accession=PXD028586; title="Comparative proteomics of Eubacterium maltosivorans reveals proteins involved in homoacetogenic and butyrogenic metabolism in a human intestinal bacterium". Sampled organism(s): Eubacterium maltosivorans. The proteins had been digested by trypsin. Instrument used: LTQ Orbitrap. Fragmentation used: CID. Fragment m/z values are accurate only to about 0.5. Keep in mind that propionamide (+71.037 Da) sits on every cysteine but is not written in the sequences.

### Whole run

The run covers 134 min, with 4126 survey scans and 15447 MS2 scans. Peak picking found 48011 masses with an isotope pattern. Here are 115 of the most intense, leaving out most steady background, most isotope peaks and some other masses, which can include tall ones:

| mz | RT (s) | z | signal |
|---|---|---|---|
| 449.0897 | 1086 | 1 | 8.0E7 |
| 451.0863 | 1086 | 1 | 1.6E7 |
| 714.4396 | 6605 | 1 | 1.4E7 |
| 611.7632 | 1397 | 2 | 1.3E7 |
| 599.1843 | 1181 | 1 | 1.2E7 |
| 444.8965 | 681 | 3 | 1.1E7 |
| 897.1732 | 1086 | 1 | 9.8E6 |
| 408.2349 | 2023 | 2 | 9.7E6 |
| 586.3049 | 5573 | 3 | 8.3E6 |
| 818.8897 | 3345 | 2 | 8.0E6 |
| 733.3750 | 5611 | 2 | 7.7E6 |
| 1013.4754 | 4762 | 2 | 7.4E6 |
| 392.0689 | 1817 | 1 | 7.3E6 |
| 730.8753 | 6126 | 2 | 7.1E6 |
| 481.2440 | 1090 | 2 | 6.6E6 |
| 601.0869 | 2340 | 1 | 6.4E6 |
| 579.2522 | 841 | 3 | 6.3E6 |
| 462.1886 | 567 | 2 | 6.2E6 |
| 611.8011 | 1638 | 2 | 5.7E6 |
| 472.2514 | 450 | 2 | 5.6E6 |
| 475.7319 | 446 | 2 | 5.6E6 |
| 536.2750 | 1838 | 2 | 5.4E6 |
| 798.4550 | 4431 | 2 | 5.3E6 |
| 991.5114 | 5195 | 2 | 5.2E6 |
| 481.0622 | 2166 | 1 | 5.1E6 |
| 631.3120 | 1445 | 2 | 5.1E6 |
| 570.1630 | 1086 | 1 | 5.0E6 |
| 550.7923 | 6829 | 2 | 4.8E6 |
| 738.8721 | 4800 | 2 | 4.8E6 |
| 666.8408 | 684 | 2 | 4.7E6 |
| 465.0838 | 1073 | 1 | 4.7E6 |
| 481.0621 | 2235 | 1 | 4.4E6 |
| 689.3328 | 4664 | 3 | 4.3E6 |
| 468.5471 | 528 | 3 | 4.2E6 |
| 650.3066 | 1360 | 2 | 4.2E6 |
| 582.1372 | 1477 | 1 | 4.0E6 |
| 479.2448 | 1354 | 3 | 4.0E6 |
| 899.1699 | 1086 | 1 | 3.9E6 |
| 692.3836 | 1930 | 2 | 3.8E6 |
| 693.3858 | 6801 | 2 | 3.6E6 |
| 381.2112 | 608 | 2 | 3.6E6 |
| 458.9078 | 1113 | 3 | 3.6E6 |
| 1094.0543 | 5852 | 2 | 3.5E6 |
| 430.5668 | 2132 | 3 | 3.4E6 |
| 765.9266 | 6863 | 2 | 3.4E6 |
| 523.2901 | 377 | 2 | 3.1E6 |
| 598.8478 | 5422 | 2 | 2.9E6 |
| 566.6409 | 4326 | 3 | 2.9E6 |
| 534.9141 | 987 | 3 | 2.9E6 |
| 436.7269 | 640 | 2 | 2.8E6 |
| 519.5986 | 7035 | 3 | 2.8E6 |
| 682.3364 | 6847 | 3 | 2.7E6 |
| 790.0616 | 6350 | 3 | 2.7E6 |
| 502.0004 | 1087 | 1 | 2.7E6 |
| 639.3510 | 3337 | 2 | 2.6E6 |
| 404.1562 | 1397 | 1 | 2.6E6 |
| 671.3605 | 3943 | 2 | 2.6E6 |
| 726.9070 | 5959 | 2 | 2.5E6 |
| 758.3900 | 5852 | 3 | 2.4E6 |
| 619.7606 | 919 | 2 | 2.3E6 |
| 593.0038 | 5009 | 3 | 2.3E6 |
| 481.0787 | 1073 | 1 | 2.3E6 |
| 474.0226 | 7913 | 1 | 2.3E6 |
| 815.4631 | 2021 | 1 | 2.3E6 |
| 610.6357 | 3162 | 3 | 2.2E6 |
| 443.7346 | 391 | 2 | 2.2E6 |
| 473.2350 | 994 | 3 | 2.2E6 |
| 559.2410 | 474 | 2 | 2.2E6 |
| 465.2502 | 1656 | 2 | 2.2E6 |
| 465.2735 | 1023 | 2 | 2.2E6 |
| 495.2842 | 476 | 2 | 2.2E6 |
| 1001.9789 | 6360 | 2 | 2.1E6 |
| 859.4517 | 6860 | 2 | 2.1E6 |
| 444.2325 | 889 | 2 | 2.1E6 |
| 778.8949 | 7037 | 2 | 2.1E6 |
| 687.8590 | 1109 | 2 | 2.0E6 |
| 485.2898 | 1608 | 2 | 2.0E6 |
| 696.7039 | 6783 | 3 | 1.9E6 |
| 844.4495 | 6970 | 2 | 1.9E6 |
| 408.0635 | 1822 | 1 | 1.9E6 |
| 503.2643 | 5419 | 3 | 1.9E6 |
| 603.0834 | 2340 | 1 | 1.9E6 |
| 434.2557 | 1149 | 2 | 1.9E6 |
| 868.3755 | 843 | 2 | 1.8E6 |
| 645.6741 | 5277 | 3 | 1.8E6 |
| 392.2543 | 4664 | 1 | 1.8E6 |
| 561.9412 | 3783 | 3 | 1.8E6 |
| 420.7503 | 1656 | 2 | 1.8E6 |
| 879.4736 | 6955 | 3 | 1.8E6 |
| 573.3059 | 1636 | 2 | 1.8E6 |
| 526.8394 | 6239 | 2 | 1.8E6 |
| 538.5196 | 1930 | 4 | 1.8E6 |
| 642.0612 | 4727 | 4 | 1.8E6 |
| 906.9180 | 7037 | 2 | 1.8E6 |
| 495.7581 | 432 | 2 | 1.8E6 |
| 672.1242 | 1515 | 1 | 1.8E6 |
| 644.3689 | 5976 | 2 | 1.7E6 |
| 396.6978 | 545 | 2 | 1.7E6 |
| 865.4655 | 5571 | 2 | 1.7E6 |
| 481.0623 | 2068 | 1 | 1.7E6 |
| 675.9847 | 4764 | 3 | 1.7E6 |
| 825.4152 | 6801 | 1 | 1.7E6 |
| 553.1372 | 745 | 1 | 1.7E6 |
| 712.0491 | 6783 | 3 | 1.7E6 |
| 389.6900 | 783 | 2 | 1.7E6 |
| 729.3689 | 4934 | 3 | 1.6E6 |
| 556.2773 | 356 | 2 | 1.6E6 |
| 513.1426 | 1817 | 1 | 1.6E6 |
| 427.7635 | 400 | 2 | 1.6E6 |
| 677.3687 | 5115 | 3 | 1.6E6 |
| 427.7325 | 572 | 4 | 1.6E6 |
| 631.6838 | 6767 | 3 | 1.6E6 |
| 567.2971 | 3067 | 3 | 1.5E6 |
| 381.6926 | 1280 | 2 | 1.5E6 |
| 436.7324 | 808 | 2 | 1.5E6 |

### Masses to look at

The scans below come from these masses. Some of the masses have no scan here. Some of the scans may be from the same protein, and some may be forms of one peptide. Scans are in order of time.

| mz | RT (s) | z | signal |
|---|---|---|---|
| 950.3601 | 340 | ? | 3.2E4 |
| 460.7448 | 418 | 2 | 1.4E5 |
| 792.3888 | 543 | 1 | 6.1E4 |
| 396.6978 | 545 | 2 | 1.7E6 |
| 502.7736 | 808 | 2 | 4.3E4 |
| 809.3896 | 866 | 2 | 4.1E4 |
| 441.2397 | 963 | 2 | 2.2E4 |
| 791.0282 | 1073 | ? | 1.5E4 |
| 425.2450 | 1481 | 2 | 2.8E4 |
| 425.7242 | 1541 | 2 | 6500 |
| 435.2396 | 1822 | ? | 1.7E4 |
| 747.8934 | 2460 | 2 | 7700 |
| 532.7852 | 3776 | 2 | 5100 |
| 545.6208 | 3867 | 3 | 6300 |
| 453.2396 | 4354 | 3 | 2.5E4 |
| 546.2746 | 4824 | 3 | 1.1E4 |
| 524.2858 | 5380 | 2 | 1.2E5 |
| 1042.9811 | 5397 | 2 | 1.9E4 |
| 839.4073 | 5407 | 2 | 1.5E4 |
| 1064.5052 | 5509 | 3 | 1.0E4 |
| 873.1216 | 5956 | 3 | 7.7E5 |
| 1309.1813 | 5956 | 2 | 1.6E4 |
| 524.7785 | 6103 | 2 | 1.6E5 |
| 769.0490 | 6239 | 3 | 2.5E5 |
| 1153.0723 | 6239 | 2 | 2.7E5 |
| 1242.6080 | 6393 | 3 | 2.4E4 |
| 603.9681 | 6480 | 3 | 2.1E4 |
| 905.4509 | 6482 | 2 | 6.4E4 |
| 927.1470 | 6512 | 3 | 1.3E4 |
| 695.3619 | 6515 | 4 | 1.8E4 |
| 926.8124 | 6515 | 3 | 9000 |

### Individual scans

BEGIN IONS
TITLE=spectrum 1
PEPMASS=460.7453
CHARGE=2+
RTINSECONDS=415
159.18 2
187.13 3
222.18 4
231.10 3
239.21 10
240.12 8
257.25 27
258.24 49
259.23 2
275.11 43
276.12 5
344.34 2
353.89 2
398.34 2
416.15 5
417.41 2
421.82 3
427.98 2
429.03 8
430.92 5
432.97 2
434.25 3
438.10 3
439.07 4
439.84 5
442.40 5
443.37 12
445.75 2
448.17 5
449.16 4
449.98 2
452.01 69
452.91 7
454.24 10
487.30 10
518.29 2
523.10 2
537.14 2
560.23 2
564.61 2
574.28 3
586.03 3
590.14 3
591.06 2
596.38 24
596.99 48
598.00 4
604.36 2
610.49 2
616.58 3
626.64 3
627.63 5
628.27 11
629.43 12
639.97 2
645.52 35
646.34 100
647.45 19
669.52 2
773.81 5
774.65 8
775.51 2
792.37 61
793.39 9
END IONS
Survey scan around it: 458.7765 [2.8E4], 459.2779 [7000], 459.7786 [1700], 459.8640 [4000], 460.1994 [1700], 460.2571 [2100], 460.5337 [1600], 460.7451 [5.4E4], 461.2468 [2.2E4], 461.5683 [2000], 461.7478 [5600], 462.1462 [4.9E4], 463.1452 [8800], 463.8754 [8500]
Best match: KFGTPDQK (almost certain)
Protein: Acyl-CoA dehydrogenase (CPZ25_015210, A0A4P9CAK9)
Peak identities:
275.11 y2
487.30 y4
645.52 y6
792.37 y7
434.25 b4
646.34 b6
257.25 y2-H2O
258.24 b2-H2O
629.43 b6-NH3
628.27 b6-H2O or y6-NH3
452.01 p-H2O^2
647.45 b6+i
793.39 y7+i

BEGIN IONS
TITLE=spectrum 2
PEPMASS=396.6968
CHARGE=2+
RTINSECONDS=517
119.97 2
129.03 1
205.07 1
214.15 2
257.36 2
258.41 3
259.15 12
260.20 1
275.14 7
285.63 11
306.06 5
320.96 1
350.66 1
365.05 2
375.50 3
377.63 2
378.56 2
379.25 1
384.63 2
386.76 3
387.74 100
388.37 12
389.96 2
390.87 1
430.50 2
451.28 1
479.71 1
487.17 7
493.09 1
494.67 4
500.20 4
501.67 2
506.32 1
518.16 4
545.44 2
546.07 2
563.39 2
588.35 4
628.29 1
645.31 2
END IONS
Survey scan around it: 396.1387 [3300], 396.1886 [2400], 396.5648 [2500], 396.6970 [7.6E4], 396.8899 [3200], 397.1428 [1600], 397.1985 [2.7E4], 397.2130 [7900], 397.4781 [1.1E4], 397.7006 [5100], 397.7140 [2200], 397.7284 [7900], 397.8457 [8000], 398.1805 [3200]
Relative to scan 1, the neutral mass is about 128.10 Da lighter. Shared peaks include that scan's y2 and y4. Shifted by that mass: scan 1's b4 to 306.06 (b3 here), b6 to 518.16 (b5 here).
Best match: FGTPDQK (highly likely)
Protein: Acyl-CoA dehydrogenase (CPZ25_015210, A0A4P9CAK9)
Peak identities:
275.14 y2
487.17 y4
588.35 y5
306.06 b3
518.16 b5
285.63 y5-H2O^2
500.20 b5-H2O
387.74 p-H2O^2
388.37 p-NH3^2

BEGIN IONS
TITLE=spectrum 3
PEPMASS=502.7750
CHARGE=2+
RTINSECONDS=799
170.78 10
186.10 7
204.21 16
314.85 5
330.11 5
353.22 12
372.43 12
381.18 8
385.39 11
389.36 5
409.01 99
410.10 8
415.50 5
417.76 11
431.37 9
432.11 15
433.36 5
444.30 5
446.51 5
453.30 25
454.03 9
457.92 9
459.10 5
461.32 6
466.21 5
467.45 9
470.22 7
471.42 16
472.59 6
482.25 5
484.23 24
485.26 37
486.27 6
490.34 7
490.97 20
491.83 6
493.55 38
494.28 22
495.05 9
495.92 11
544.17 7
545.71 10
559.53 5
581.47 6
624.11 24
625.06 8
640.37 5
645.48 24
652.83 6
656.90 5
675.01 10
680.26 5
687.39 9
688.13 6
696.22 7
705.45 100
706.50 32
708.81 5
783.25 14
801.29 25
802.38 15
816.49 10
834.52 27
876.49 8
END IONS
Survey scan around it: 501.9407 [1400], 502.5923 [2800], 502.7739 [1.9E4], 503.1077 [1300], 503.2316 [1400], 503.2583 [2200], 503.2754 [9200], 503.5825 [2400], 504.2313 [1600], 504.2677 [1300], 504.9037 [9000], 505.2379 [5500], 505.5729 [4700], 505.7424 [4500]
Best match: VAEPFKEGK (almost certain)
Protein: sn-glycerol-1-phosphate dehydrogenase (CPZ25_014105, A0A4P9C9Y8)
Peak identities:
204.21 y2
461.32 y4
705.45 y6
353.22 y6^2
834.52 y7
417.76 y7^2
453.30 y8^2
544.17 b5
186.10 y2-H2O
687.39 y6-H2O
816.49 y7-H2O
409.01 y7-H2O^2
493.55 p-H2O^2
706.50 y6+i

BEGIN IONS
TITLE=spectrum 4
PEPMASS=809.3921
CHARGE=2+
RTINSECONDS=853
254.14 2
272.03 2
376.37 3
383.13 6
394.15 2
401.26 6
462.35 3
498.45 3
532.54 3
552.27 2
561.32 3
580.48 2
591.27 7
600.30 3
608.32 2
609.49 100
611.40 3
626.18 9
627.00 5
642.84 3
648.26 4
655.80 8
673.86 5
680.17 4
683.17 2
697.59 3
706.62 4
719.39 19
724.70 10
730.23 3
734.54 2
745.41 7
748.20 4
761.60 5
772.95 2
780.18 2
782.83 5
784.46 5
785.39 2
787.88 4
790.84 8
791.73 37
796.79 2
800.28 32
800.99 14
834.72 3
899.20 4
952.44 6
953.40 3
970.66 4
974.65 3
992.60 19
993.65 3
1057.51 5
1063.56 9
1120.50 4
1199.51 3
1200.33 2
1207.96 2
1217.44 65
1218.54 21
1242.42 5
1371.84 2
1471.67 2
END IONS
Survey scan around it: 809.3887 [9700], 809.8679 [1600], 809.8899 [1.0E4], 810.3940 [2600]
Best match: GLTEPGAGTDASGQQTK (almost certain)
Protein: Acyl-CoA dehydrogenase (CPZ25_015210, A0A4P9CAK9)
Peak identities:
376.37 y3
561.32 y5
648.26 y6
719.39 y7
992.60 y10
1063.56 y11
1120.50 y12
1217.44 y13
609.49 y13^2
673.86 y14^2
724.70 y15^2
401.26 b4
626.18 b7
784.46 b9
1057.51 b12
1471.67 b16
1199.51 y13-H2O
254.14 b3-H2O
383.13 b4-H2O
608.32 b7-H2O
952.44 b11-H2O
800.28 p-H2O^2
785.39 b9+i
953.40 b11-H2O+i
993.65 y10+i
1200.33 y13-H2O+i
1218.54 y13+i

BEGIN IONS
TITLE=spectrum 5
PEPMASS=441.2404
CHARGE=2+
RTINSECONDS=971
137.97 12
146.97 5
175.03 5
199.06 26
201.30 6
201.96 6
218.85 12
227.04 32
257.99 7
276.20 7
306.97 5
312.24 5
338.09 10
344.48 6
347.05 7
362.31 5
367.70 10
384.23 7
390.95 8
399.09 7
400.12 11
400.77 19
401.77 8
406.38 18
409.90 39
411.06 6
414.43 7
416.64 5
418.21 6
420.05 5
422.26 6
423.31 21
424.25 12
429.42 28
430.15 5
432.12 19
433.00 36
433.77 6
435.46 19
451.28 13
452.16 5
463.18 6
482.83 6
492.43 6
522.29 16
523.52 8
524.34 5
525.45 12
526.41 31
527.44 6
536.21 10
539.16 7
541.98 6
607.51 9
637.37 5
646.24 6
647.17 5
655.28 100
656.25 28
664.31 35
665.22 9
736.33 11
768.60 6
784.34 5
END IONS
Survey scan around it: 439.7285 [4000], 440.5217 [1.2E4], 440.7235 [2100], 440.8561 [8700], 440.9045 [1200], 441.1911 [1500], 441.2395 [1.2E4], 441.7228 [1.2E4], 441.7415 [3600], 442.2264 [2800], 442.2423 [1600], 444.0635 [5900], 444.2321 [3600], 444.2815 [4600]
Best match: IIESTYR (more likely than not)
Protein: HTH gntR-type domain-containing protein (CPZ25_016770, A0A4V1GMD5), if the peptide is right
Peak identities:
175.03 y1
526.41 y4
655.28 y5
227.04 b2
199.06 a2
338.09 y2 or b3-H2O
432.12 p-H2O^2
433.00 p-NH3^2
527.44 y4+i
656.25 y5+i

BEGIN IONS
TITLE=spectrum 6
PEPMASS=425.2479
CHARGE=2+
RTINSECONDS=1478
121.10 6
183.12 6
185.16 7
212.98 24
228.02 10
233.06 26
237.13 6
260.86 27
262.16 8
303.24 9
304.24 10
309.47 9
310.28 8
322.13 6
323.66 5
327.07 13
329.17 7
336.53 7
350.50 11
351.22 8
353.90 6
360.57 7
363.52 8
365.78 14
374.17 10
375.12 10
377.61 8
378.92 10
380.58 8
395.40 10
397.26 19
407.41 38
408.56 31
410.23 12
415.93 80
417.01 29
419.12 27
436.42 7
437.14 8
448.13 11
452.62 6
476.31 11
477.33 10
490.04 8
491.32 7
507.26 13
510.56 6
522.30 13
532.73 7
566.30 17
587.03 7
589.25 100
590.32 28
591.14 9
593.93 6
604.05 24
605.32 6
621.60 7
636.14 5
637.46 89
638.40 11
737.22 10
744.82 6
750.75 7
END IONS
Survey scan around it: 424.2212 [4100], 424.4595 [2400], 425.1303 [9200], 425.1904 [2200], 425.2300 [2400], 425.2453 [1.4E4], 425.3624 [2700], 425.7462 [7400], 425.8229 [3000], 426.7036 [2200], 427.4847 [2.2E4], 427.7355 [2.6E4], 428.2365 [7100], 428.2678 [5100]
Best match: IFITNGGK (highly likely)
Protein: Acyl-CoA dehydrogenase (CPZ25_015210, A0A4P9CAK9)
Peak identities:
476.31 y5
589.25 y6
374.17 b3
233.06 a2
260.86 y3 or b2
415.93 p-H2O^2
590.32 y6+i

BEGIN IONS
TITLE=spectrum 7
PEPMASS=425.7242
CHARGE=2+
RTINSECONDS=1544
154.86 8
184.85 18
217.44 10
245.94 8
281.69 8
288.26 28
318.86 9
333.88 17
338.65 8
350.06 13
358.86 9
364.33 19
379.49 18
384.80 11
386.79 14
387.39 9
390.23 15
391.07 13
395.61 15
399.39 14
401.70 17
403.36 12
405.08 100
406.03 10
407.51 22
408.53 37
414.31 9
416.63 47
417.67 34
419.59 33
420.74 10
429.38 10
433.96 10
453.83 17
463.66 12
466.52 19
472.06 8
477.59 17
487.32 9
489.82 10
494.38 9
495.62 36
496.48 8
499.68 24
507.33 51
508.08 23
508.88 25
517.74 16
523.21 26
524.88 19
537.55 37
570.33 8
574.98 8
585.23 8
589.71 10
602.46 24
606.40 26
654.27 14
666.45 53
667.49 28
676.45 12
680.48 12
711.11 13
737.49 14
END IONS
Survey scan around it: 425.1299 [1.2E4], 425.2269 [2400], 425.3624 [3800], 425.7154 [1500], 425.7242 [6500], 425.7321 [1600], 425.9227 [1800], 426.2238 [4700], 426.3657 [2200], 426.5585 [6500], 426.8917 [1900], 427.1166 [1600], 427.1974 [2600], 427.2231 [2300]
Best match: ALEASGFR (more likely than not)
Protein: Pyrroline-5-carboxylate reductase (proC, A0A4P9CBT5), if the peptide is right
Peak identities:
379.49 y3
466.52 y4
537.55 y5
666.45 y6
676.45 b7
416.63 p-H2O^2
667.49 y6+i

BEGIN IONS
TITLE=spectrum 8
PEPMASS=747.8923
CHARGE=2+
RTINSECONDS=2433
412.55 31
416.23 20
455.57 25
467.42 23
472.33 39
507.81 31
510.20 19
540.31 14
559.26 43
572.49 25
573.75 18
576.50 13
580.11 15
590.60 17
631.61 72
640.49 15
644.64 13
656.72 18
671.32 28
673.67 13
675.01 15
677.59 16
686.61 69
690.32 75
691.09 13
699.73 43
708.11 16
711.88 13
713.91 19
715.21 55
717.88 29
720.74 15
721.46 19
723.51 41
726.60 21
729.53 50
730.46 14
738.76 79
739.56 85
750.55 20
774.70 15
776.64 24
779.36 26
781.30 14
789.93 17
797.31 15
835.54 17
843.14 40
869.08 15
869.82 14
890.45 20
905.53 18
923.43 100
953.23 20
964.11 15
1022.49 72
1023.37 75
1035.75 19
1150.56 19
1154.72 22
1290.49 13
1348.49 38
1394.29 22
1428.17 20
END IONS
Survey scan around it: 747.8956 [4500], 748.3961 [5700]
Best match: DTQKVFSVEAATAK (almost certain)
Protein: Acyl-CoA dehydrogenase (CPZ25_015210, A0A4P9CAK9)
Peak identities:
923.43 y9
1022.49 y10
1150.56 y11
690.32 y13^2
905.53 b8
1348.49 b13
675.01 b13^2
671.32 y7-H2O
738.76 p-H2O^2

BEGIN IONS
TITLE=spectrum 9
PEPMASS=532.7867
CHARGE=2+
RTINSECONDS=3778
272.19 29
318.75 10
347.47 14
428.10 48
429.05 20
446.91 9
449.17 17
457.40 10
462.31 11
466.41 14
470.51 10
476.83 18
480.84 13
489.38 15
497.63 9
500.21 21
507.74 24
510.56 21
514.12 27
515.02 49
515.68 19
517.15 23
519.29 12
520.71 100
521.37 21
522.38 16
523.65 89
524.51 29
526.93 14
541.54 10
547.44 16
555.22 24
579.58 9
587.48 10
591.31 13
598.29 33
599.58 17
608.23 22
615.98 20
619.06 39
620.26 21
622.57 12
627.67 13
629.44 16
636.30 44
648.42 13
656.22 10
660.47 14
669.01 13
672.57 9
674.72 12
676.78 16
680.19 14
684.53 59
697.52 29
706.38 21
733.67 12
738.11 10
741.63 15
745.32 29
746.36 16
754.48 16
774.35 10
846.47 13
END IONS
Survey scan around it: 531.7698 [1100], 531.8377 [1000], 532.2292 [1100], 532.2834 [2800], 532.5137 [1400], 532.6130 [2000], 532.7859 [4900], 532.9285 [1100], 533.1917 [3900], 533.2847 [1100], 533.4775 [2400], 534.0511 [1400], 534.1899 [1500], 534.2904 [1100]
Best match: NGFM[+15.9949]GIPIAK via the M+1 peak (almost certain)
Protein: Acyl-CoA dehydrogenase (CPZ25_015210, A0A4P9CAK9)
Peak identities:
428.10 y4
598.29 y6
745.32 y7
636.30 b6
846.47 b8
449.17 b4-NH3
523.65 p-H2O^2
746.36 y7+i

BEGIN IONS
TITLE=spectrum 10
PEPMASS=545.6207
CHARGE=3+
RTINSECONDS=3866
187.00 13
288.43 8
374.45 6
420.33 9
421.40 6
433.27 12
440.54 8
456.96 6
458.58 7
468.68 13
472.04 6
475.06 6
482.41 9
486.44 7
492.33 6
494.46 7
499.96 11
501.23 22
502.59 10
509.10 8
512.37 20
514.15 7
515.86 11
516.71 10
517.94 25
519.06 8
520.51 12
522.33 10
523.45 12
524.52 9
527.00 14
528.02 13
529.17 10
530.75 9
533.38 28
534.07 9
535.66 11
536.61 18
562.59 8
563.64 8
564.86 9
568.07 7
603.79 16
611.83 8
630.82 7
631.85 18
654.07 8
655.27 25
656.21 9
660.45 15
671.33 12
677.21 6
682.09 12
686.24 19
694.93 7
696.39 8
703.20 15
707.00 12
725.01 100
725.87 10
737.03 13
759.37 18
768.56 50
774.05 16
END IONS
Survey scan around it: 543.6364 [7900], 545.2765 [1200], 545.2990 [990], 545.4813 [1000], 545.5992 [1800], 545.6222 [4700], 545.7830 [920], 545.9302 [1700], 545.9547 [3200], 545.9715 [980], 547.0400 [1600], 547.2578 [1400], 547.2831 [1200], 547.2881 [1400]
Best match: VSELATSVTDDLKEK (highly likely)
Protein: ABC transporter permease (CPZ25_017835, A0A4P9CED9)
Peak identities:
517.94 y9^2
603.79 y11^2
660.45 y12^2
725.01 y13^2
768.56 y14^2
187.00 b2
502.59 b10^2

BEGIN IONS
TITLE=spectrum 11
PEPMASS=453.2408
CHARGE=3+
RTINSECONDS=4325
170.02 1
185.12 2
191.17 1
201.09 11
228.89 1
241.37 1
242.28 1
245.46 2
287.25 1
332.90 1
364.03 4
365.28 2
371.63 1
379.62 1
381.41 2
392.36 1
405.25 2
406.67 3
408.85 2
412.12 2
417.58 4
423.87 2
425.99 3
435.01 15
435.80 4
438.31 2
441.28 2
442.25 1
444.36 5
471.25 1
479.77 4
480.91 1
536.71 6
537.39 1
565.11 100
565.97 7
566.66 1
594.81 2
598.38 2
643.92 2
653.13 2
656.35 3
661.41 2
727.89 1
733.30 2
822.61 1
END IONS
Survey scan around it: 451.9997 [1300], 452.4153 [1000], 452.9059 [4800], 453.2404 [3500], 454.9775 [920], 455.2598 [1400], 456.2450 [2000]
Best match: unknown

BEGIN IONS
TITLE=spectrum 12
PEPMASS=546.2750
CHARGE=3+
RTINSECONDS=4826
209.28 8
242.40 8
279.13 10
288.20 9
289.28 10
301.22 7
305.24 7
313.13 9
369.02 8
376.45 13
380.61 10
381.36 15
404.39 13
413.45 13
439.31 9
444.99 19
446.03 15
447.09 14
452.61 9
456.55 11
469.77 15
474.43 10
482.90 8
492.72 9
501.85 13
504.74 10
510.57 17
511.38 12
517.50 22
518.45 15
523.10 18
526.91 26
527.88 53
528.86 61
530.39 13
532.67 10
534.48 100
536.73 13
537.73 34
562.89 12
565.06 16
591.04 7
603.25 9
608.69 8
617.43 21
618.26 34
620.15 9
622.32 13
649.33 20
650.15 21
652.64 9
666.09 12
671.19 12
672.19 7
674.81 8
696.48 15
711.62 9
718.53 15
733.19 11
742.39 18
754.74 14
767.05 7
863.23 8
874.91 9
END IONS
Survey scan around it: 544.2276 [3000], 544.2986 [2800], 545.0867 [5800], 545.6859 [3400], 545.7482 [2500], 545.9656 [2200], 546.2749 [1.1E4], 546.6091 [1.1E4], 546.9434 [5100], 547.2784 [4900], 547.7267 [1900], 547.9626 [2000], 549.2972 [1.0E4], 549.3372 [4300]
Best match: EGKGFGIAMQTLDGGR (almost certain)
Protein: Acyl-CoA dehydrogenase (CPZ25_015210, A0A4P9CAK9)
Peak identities:
289.28 y3
404.39 y4
517.50 y5
439.31 y8^2
754.74 y15^2
510.57 b10^2
617.43 b12^2
674.81 b13^2
608.69 b12-H2O^2

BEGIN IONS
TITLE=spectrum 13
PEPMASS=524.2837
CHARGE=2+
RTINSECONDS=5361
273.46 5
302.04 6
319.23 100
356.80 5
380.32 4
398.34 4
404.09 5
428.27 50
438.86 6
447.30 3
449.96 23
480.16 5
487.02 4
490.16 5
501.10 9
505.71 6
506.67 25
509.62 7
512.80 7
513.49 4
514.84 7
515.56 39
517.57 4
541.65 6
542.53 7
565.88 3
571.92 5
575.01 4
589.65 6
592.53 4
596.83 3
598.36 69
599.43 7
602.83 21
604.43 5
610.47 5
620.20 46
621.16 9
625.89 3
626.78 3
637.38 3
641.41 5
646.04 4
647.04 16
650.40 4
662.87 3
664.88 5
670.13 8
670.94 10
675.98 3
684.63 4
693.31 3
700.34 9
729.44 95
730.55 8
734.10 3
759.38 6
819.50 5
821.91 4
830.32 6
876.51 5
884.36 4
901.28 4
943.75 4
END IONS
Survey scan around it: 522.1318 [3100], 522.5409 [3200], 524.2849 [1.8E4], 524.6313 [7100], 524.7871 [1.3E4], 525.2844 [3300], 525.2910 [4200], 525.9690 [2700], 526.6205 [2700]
Best match: NGFMGIPIAK (almost certain)
Protein: Acyl-CoA dehydrogenase (CPZ25_015210, A0A4P9CAK9)
Peak identities:
428.27 y4
598.36 y6
729.44 y7
876.51 y8
319.23 b3
449.96 b4
620.20 b6
830.32 b8
302.04 b3-NH3
490.16 b5-NH3
700.34 b7-NH3
884.36 b9-NH3
515.56 p-H2O^2
599.43 y6+i
621.16 b6+i
730.55 y7+i

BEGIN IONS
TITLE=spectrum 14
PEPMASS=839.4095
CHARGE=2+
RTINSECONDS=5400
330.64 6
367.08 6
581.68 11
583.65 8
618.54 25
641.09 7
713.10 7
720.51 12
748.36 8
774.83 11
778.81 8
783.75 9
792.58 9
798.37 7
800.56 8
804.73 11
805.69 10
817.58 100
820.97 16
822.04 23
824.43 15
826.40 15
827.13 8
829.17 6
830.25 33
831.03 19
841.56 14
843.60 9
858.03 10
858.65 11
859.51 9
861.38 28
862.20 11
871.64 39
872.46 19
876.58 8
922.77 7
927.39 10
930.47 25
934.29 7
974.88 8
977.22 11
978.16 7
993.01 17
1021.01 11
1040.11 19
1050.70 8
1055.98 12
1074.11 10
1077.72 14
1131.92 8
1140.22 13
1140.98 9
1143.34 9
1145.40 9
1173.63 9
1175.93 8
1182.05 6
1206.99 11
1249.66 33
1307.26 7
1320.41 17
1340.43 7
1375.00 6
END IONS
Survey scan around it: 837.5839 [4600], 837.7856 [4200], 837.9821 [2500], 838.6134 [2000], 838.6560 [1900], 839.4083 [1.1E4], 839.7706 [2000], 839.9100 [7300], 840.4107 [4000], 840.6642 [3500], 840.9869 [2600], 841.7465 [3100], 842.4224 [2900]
Best match: SGNVAGDFLPSESELR (highly likely)
Protein: HTH gntR-type domain-containing protein (CPZ25_016770, A0A4V1GMD5)
Peak identities:
720.51 y6
817.58 y7
930.47 y8
1077.72 y9
1249.66 y11
748.36 b8
861.38 b9
830.25 p-H2O^2
862.20 b9+i

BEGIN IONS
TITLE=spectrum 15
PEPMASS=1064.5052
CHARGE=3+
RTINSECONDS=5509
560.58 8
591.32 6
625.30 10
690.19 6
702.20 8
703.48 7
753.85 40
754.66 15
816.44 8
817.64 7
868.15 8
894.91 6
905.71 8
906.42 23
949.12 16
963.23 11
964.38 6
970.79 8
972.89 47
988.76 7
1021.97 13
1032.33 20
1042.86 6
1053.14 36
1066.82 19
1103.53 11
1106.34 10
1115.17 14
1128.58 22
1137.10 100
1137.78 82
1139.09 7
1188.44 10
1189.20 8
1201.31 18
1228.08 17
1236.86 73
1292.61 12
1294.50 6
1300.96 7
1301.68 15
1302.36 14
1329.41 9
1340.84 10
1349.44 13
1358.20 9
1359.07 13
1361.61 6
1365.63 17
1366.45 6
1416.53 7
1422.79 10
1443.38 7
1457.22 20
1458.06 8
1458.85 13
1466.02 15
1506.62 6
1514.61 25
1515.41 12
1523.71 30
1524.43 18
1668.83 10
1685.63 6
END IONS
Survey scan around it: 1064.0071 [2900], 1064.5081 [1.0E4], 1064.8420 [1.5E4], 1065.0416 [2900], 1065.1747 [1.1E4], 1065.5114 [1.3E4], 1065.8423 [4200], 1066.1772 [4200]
Best match: EFAENEAKPIAQEIDEEERFPQETVDK (almost certain)
Protein: Acyl-CoA dehydrogenase (CPZ25_015210, A0A4P9CAK9)
Peak identities:
816.44 y7
560.58 y9^2
1506.62 y12
753.85 y12^2
1032.33 y17^2
1137.10 y19^2
1201.31 y20^2
1236.86 y21^2
1358.20 y23^2
1422.79 y24^2
949.12 y24^3
1685.63 b15
1115.17 b19^2
1188.44 b20^2
1365.63 b23^2
1416.53 b24^2
1466.02 b25^2
702.20 b6-H2O or y6-NH3
868.15 y14^2 or y22^3
972.89 b17^2 or y25^3

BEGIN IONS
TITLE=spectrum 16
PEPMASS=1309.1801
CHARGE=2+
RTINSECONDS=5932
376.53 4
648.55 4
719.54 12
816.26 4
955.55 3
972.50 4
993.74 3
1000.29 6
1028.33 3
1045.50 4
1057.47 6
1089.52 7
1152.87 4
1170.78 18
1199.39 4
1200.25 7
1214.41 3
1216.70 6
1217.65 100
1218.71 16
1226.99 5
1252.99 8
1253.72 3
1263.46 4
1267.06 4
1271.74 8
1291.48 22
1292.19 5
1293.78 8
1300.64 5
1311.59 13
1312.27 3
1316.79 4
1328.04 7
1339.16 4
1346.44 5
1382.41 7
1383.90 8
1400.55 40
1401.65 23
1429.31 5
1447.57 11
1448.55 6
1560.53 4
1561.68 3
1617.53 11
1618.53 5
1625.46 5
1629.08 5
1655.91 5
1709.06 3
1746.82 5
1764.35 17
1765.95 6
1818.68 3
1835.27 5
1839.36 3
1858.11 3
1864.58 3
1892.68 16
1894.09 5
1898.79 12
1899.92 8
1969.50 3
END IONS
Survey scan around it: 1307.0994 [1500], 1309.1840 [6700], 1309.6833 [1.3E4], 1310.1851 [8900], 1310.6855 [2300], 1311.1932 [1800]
Relative to scan 4, this peptide measures about 999.58 Da heavier. Recurring here: that scan's y7 and y13. Moved by the same mass: scan 4's b4 to 1400.55 (b14 here), y5 to 1560.53 (y16 here).
Best match: LAKGELLGAFGLTEPGAGTDASGQQTK (almost certain)
Protein: Acyl-CoA dehydrogenase (CPZ25_015210, A0A4P9CAK9)
Peak identities:
719.54 y7
1217.65 y13
1346.44 y14
1447.57 y15
1560.53 y16
1617.53 y17
1892.68 y20
1252.99 y26^2
1000.29 b10
1057.47 b11
1170.78 b12
1271.74 b13
1400.55 b14
1898.79 b20
816.26 y8-H2O
1045.50 y11-H2O
1199.39 y13-H2O
1746.82 y18-H2O
1818.68 y19-NH3
1253.72 b13-H2O
1765.95 b19-H2O
972.50 a10
1218.71 y13+i
1401.65 b14+i
1448.55 y15+i
1561.68 y16+i
1618.53 y17+i
1899.92 b20+i

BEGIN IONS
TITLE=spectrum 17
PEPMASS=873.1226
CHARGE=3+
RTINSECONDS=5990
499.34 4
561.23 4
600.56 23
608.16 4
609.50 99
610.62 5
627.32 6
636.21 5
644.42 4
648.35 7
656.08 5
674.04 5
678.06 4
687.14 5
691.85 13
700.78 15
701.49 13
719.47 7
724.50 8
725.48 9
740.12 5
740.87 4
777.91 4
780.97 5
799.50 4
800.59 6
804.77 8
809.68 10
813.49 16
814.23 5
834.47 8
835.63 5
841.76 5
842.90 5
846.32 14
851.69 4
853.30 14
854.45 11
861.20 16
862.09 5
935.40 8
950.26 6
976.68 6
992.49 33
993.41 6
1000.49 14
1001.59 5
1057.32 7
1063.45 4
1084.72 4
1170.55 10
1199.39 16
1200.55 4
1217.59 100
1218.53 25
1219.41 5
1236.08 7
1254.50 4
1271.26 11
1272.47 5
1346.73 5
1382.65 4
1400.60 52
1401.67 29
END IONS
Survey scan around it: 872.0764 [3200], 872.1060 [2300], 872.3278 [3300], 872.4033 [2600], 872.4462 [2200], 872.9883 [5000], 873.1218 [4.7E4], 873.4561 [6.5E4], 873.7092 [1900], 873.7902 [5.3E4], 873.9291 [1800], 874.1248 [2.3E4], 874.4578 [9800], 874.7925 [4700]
The same neutral mass as scan 16, in a different charge state. Recurring here: scan 16's b10, b12, b14, y7, y13 and y14.
Best match: LAKGELLGAFGLTEPGAGTDASGQQTK (almost certain)
Protein: Acyl-CoA dehydrogenase (CPZ25_015210, A0A4P9CAK9)
Peak identities:
561.23 y5
648.35 y6
719.47 y7
834.47 y8
935.40 y9
992.49 y10
1063.45 y11
1217.59 y13
609.50 y13^2
1346.73 y14
674.04 y14^2
724.50 y15^2
780.97 y16^2
809.68 y17^2
499.34 b5
725.48 b7
853.30 b9
1000.49 b10
1170.55 b12
1400.60 b14
700.78 b14^2
777.91 b16^2
813.49 b17^2
1236.08 b26^2
691.85 b14-H2O^2
600.56 y13-H2O^2 or y13-NH3^2
835.63 y8+i
993.41 y10+i
1001.59 b10+i
1218.53 y13+i
1401.67 b14+i

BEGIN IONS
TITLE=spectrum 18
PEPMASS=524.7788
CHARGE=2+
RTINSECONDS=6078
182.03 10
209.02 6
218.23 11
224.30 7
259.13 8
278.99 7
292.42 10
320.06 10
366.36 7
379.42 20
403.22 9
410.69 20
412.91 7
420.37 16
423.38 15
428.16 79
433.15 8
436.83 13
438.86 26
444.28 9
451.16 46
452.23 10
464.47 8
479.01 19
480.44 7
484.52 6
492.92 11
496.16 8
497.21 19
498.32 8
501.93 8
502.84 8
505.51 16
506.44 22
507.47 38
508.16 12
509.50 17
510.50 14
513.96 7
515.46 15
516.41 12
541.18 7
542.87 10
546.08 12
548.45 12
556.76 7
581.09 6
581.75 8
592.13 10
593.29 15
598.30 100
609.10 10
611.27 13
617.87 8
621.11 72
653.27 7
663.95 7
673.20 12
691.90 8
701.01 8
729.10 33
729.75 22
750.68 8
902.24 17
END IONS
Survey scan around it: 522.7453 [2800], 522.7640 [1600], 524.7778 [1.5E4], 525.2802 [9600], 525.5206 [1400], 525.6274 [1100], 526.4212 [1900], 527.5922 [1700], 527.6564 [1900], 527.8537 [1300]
Against scan 13, the neutral mass is about 0.99 Da heavier. Shared peaks include that scan's y4, y6 and y7.
Best match: N[+0.9840]GFMGIPIAK (almost certain)
Protein: Acyl-CoA dehydrogenase (CPZ25_015210, A0A4P9CAK9)
Peak identities:
218.23 y2
428.16 y4
541.18 y5
598.30 y6
729.10 y7
438.86 y8^2
320.06 b3
451.16 b4
508.16 b5
621.11 b6
902.24 b9
433.15 b4-H2O
452.23 b4+i

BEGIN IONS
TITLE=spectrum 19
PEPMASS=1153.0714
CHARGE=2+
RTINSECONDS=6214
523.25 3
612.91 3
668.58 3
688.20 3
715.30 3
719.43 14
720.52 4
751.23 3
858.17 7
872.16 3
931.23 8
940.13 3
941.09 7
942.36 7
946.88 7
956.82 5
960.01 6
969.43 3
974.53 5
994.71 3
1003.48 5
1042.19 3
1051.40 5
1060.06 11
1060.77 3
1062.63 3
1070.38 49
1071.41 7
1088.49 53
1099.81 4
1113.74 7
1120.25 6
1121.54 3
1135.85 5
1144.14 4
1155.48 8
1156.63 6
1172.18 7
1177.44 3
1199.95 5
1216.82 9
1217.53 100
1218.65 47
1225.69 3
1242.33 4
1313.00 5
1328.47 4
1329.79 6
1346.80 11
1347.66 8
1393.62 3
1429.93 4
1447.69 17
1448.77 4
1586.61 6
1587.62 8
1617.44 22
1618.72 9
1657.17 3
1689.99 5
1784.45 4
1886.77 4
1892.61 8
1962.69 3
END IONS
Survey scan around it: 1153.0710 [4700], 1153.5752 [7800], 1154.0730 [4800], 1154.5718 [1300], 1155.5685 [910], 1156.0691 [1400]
Compared with scan 16, the neutral mass is about 312.22 Da lighter. Recurring here: that scan's y7, y13, y14, y15 and y17. Shifted by that mass: that scan's b10 to 688.20 (b7 here), b14 to 1088.49 (b11 here), b20 to 1586.61 (b17 here).
Best match: GELLGAFGLTEPGAGTDASGQQTK (highly likely)
Protein: Acyl-CoA dehydrogenase (CPZ25_015210, A0A4P9CAK9)
Peak identities:
719.43 y7
1217.53 y13
1346.80 y14
1447.69 y15
1617.44 y17
946.88 y20^2
1003.48 y21^2
1060.06 y22^2
688.20 b7
1088.49 b11
1586.61 b17
974.53 y10-H2O
1328.47 y14-H2O
523.25 b6-H2O
1070.38 b11-H2O
931.23 a10
1144.14 p-H2O^2
720.52 y7+i
1071.41 b11-H2O+i
1218.65 y13+i
1347.66 y14+i
1448.77 y15+i

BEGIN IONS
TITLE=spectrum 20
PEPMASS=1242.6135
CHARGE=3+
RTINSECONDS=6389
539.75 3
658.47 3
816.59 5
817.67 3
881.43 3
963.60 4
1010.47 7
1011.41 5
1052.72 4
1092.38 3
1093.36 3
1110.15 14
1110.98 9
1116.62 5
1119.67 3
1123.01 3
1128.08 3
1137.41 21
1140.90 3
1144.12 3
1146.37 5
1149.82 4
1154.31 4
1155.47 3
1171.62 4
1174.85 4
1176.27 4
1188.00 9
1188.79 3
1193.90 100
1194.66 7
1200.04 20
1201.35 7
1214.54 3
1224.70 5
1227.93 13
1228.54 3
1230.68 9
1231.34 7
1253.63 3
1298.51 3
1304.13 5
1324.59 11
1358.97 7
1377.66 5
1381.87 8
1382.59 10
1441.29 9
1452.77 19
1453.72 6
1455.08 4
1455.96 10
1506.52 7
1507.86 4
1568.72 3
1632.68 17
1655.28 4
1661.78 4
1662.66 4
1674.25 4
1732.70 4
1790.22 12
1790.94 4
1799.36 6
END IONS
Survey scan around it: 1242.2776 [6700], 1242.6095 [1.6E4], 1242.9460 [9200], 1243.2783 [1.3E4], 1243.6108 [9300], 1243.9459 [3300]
Best match: TLYREFAENEAKPIAQEIDEEERFPQETVDK via the M+1 peak (highly likely); alternatively TLYREFAENEAKPIAQ[+0.9840]EIDEEERFPQETVDK (less likely)
Protein: Acyl-CoA dehydrogenase (CPZ25_015210, A0A4P9CAK9)
Peak identities (top candidate):
963.60 y8
1119.67 y9
1377.66 y11
1137.41 y19^2
1201.35 y20^2
881.43 b7
1010.47 b8
1253.63 b10
1324.59 b11
1452.77 b12
1052.72 b18^2
1110.15 b19^2
1174.85 b20^2
1381.87 b23^2
1455.08 b24^2
1632.68 b27^2
1790.22 b30^2
1193.90 b30^3
1227.93 y21-H2O^2 or y21-NH3^2
1011.41 b8+i
1453.72 b12+i

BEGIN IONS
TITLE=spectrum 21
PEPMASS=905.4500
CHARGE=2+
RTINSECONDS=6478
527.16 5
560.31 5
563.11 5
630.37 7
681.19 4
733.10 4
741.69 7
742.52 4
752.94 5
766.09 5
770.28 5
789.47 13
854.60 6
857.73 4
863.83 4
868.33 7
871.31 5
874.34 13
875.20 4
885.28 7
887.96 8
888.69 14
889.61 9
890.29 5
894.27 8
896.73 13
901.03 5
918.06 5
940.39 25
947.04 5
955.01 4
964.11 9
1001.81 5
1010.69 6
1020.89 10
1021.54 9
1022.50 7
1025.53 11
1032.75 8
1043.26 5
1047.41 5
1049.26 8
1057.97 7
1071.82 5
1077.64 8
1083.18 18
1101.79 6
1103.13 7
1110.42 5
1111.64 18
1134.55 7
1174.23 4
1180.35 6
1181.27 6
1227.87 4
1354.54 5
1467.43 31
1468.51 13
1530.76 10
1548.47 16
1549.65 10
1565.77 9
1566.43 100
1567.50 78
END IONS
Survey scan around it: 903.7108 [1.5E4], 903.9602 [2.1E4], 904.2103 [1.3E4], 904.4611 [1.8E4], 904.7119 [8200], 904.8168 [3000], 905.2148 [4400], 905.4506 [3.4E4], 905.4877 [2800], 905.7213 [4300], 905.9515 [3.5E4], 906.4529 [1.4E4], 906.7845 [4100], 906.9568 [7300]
Best match: GSSTTELIFEDCIVPK (almost certain)
Protein: Acyl-CoA dehydrogenase (CPZ25_015210, A0A4P9CAK9)
Peak identities:
630.37 y5
874.34 y7
1021.54 y8
1134.55 y9
563.11 b6
789.47 b8
1180.35 b11
1354.54 b12
1467.43 b13
1566.43 b14
1047.41 b10-H2O
1548.47 b14-H2O
875.20 y7+i
1022.50 y8+i
1181.27 b11+i
1468.51 b13+i
1549.65 b14-H2O+i
1567.50 b14+i

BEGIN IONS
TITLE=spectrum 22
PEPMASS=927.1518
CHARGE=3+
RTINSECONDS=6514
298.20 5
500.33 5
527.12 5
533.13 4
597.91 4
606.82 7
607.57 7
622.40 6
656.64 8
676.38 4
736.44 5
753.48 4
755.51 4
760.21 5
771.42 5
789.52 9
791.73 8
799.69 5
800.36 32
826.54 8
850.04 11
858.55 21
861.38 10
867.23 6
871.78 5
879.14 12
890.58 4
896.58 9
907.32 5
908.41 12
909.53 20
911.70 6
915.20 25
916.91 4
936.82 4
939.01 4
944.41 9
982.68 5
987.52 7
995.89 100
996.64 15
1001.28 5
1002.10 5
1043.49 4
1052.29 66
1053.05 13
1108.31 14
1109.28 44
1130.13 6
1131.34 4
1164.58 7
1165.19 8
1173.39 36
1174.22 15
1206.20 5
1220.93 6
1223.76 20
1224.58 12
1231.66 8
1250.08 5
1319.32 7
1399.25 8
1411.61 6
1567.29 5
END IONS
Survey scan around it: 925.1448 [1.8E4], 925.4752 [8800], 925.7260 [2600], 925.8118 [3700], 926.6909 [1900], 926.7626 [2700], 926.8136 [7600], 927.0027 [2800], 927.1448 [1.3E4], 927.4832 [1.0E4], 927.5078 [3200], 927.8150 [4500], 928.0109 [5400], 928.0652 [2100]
Best match: GSSTTELIFEDCIVPKENLLGKEGK via the M+1 peak (almost certain)
Protein: Acyl-CoA dehydrogenase (CPZ25_015210, A0A4P9CAK9)
Peak identities:
858.55 y8
987.52 y9
606.82 y11^2
656.64 y12^2
800.36 y14^2
995.89 y17^2
1052.29 y18^2
1108.31 y19^2
1173.39 y20^2
850.04 y22^3
879.14 y23^3
676.38 b7
789.52 b8
896.58 b16^2
500.33 y5-H2O
771.42 b8-H2O
1223.76 y21^2 or b22^2

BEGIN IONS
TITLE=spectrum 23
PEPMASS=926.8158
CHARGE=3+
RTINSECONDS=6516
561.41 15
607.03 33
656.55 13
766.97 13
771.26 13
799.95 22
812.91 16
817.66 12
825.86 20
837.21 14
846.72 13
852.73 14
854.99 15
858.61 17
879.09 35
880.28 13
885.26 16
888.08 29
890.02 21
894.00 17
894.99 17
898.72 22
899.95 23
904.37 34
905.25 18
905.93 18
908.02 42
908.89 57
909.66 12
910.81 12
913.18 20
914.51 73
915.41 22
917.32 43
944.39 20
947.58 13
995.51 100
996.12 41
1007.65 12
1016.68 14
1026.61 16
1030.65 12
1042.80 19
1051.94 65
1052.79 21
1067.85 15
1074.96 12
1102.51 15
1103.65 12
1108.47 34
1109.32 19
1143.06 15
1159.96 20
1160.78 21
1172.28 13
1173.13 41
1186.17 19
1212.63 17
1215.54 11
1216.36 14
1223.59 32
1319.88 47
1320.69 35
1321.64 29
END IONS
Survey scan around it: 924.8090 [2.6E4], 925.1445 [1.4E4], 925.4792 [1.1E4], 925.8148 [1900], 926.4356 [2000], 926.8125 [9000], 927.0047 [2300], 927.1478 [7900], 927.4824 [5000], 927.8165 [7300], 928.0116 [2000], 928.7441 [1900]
Best match: GSSTTELIFEDCIVPKENLLGKEGK (highly likely)
Protein: Acyl-CoA dehydrogenase (CPZ25_015210, A0A4P9CAK9)
Peak identities:
858.61 y8
1212.63 y11
607.03 y11^2
656.55 y12^2
799.95 y14^2
995.51 y17^2
1051.94 y18^2
1108.47 y19^2
1173.13 y20^2
879.09 y23^3
908.02 y24^3
1159.96 b21^2
1223.59 b22^2 or y21^2

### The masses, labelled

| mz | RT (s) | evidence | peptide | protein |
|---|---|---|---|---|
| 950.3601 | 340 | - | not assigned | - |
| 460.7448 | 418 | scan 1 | KFGTPDQK | Acyl-CoA dehydrogenase (A0A4P9CAK9) |
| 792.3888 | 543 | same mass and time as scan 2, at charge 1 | FGTPDQK | Acyl-CoA dehydrogenase (A0A4P9CAK9) |
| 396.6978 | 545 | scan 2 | FGTPDQK | Acyl-CoA dehydrogenase (A0A4P9CAK9) |
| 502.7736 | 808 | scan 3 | VAEPFKEGK | sn-glycerol-1-phosphate dehydrogenase (A0A4P9C9Y8) |
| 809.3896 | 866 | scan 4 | GLTEPGAGTDASGQQTK | Acyl-CoA dehydrogenase (A0A4P9CAK9) |
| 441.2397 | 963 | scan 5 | IIESTYR (uncertain) | HTH gntR-type domain-containing protein (A0A4V1GMD5), if the peptide is right |
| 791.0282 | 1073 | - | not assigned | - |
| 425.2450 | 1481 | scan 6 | IFITNGGK | Acyl-CoA dehydrogenase (A0A4P9CAK9) |
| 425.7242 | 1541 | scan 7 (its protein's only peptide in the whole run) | ALEASGFR (uncertain) | proC, if the peptide is right (rests on one peptide) |
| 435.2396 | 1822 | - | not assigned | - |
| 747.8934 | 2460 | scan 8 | DTQKVFSVEAATAK | Acyl-CoA dehydrogenase (A0A4P9CAK9) |
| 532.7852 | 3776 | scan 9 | NGFM[+15.9949]GIPIAK via the M+1 peak | Acyl-CoA dehydrogenase (A0A4P9CAK9) |
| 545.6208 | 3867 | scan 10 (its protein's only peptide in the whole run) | VSELATSVTDDLKEK | ABC transporter permease (A0A4P9CED9) (rests on one peptide) |
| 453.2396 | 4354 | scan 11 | not assigned | - |
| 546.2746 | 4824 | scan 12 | EGKGFGIAMQTLDGGR | Acyl-CoA dehydrogenase (A0A4P9CAK9) |
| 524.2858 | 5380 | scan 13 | NGFMGIPIAK | Acyl-CoA dehydrogenase (A0A4P9CAK9) |
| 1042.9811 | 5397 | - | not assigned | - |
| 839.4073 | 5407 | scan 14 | SGNVAGDFLPSESELR | HTH gntR-type domain-containing protein (A0A4V1GMD5) |
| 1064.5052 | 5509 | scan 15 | EFAENEAKPIAQEIDEEERFPQETVDK | Acyl-CoA dehydrogenase (A0A4P9CAK9) |
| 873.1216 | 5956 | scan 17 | LAKGELLGAFGLTEPGAGTDASGQQTK | Acyl-CoA dehydrogenase (A0A4P9CAK9) |
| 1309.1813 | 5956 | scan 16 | LAKGELLGAFGLTEPGAGTDASGQQTK | Acyl-CoA dehydrogenase (A0A4P9CAK9) |
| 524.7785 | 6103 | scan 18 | N[+0.9840]GFMGIPIAK | Acyl-CoA dehydrogenase (A0A4P9CAK9) |
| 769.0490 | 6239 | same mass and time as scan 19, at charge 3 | GELLGAFGLTEPGAGTDASGQQTK | Acyl-CoA dehydrogenase (A0A4P9CAK9) |
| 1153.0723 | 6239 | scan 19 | GELLGAFGLTEPGAGTDASGQQTK | Acyl-CoA dehydrogenase (A0A4P9CAK9) |
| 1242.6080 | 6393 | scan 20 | TLYREFAENEAKPIAQEIDEEERFPQETVDK via the M+1 peak | Acyl-CoA dehydrogenase (A0A4P9CAK9) |
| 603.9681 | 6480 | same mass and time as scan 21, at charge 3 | GSSTTELIFEDCIVPK | Acyl-CoA dehydrogenase (A0A4P9CAK9) |
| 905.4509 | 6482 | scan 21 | GSSTTELIFEDCIVPK | Acyl-CoA dehydrogenase (A0A4P9CAK9) |
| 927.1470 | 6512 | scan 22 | GSSTTELIFEDCIVPKENLLGKEGK via the M+1 peak | Acyl-CoA dehydrogenase (A0A4P9CAK9) |
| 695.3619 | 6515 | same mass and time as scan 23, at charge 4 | GSSTTELIFEDCIVPKENLLGKEGK | Acyl-CoA dehydrogenase (A0A4P9CAK9) |
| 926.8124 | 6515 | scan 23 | GSSTTELIFEDCIVPKENLLGKEGK | Acyl-CoA dehydrogenase (A0A4P9CAK9) |

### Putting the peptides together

- Scans 1, 2, 4, 6, 8, 9, 12, 13, 15, 16, 17, 18, 19, 20, 21, 22 and 23: 13 peptides of Acyl-CoA dehydrogenase (CPZ25_015210, A0A4P9CAK9). These scans cover residues 14-44, 48-57, 100-107, 114-140, 155-162, 206-243 and 307-320 of its 379 residues.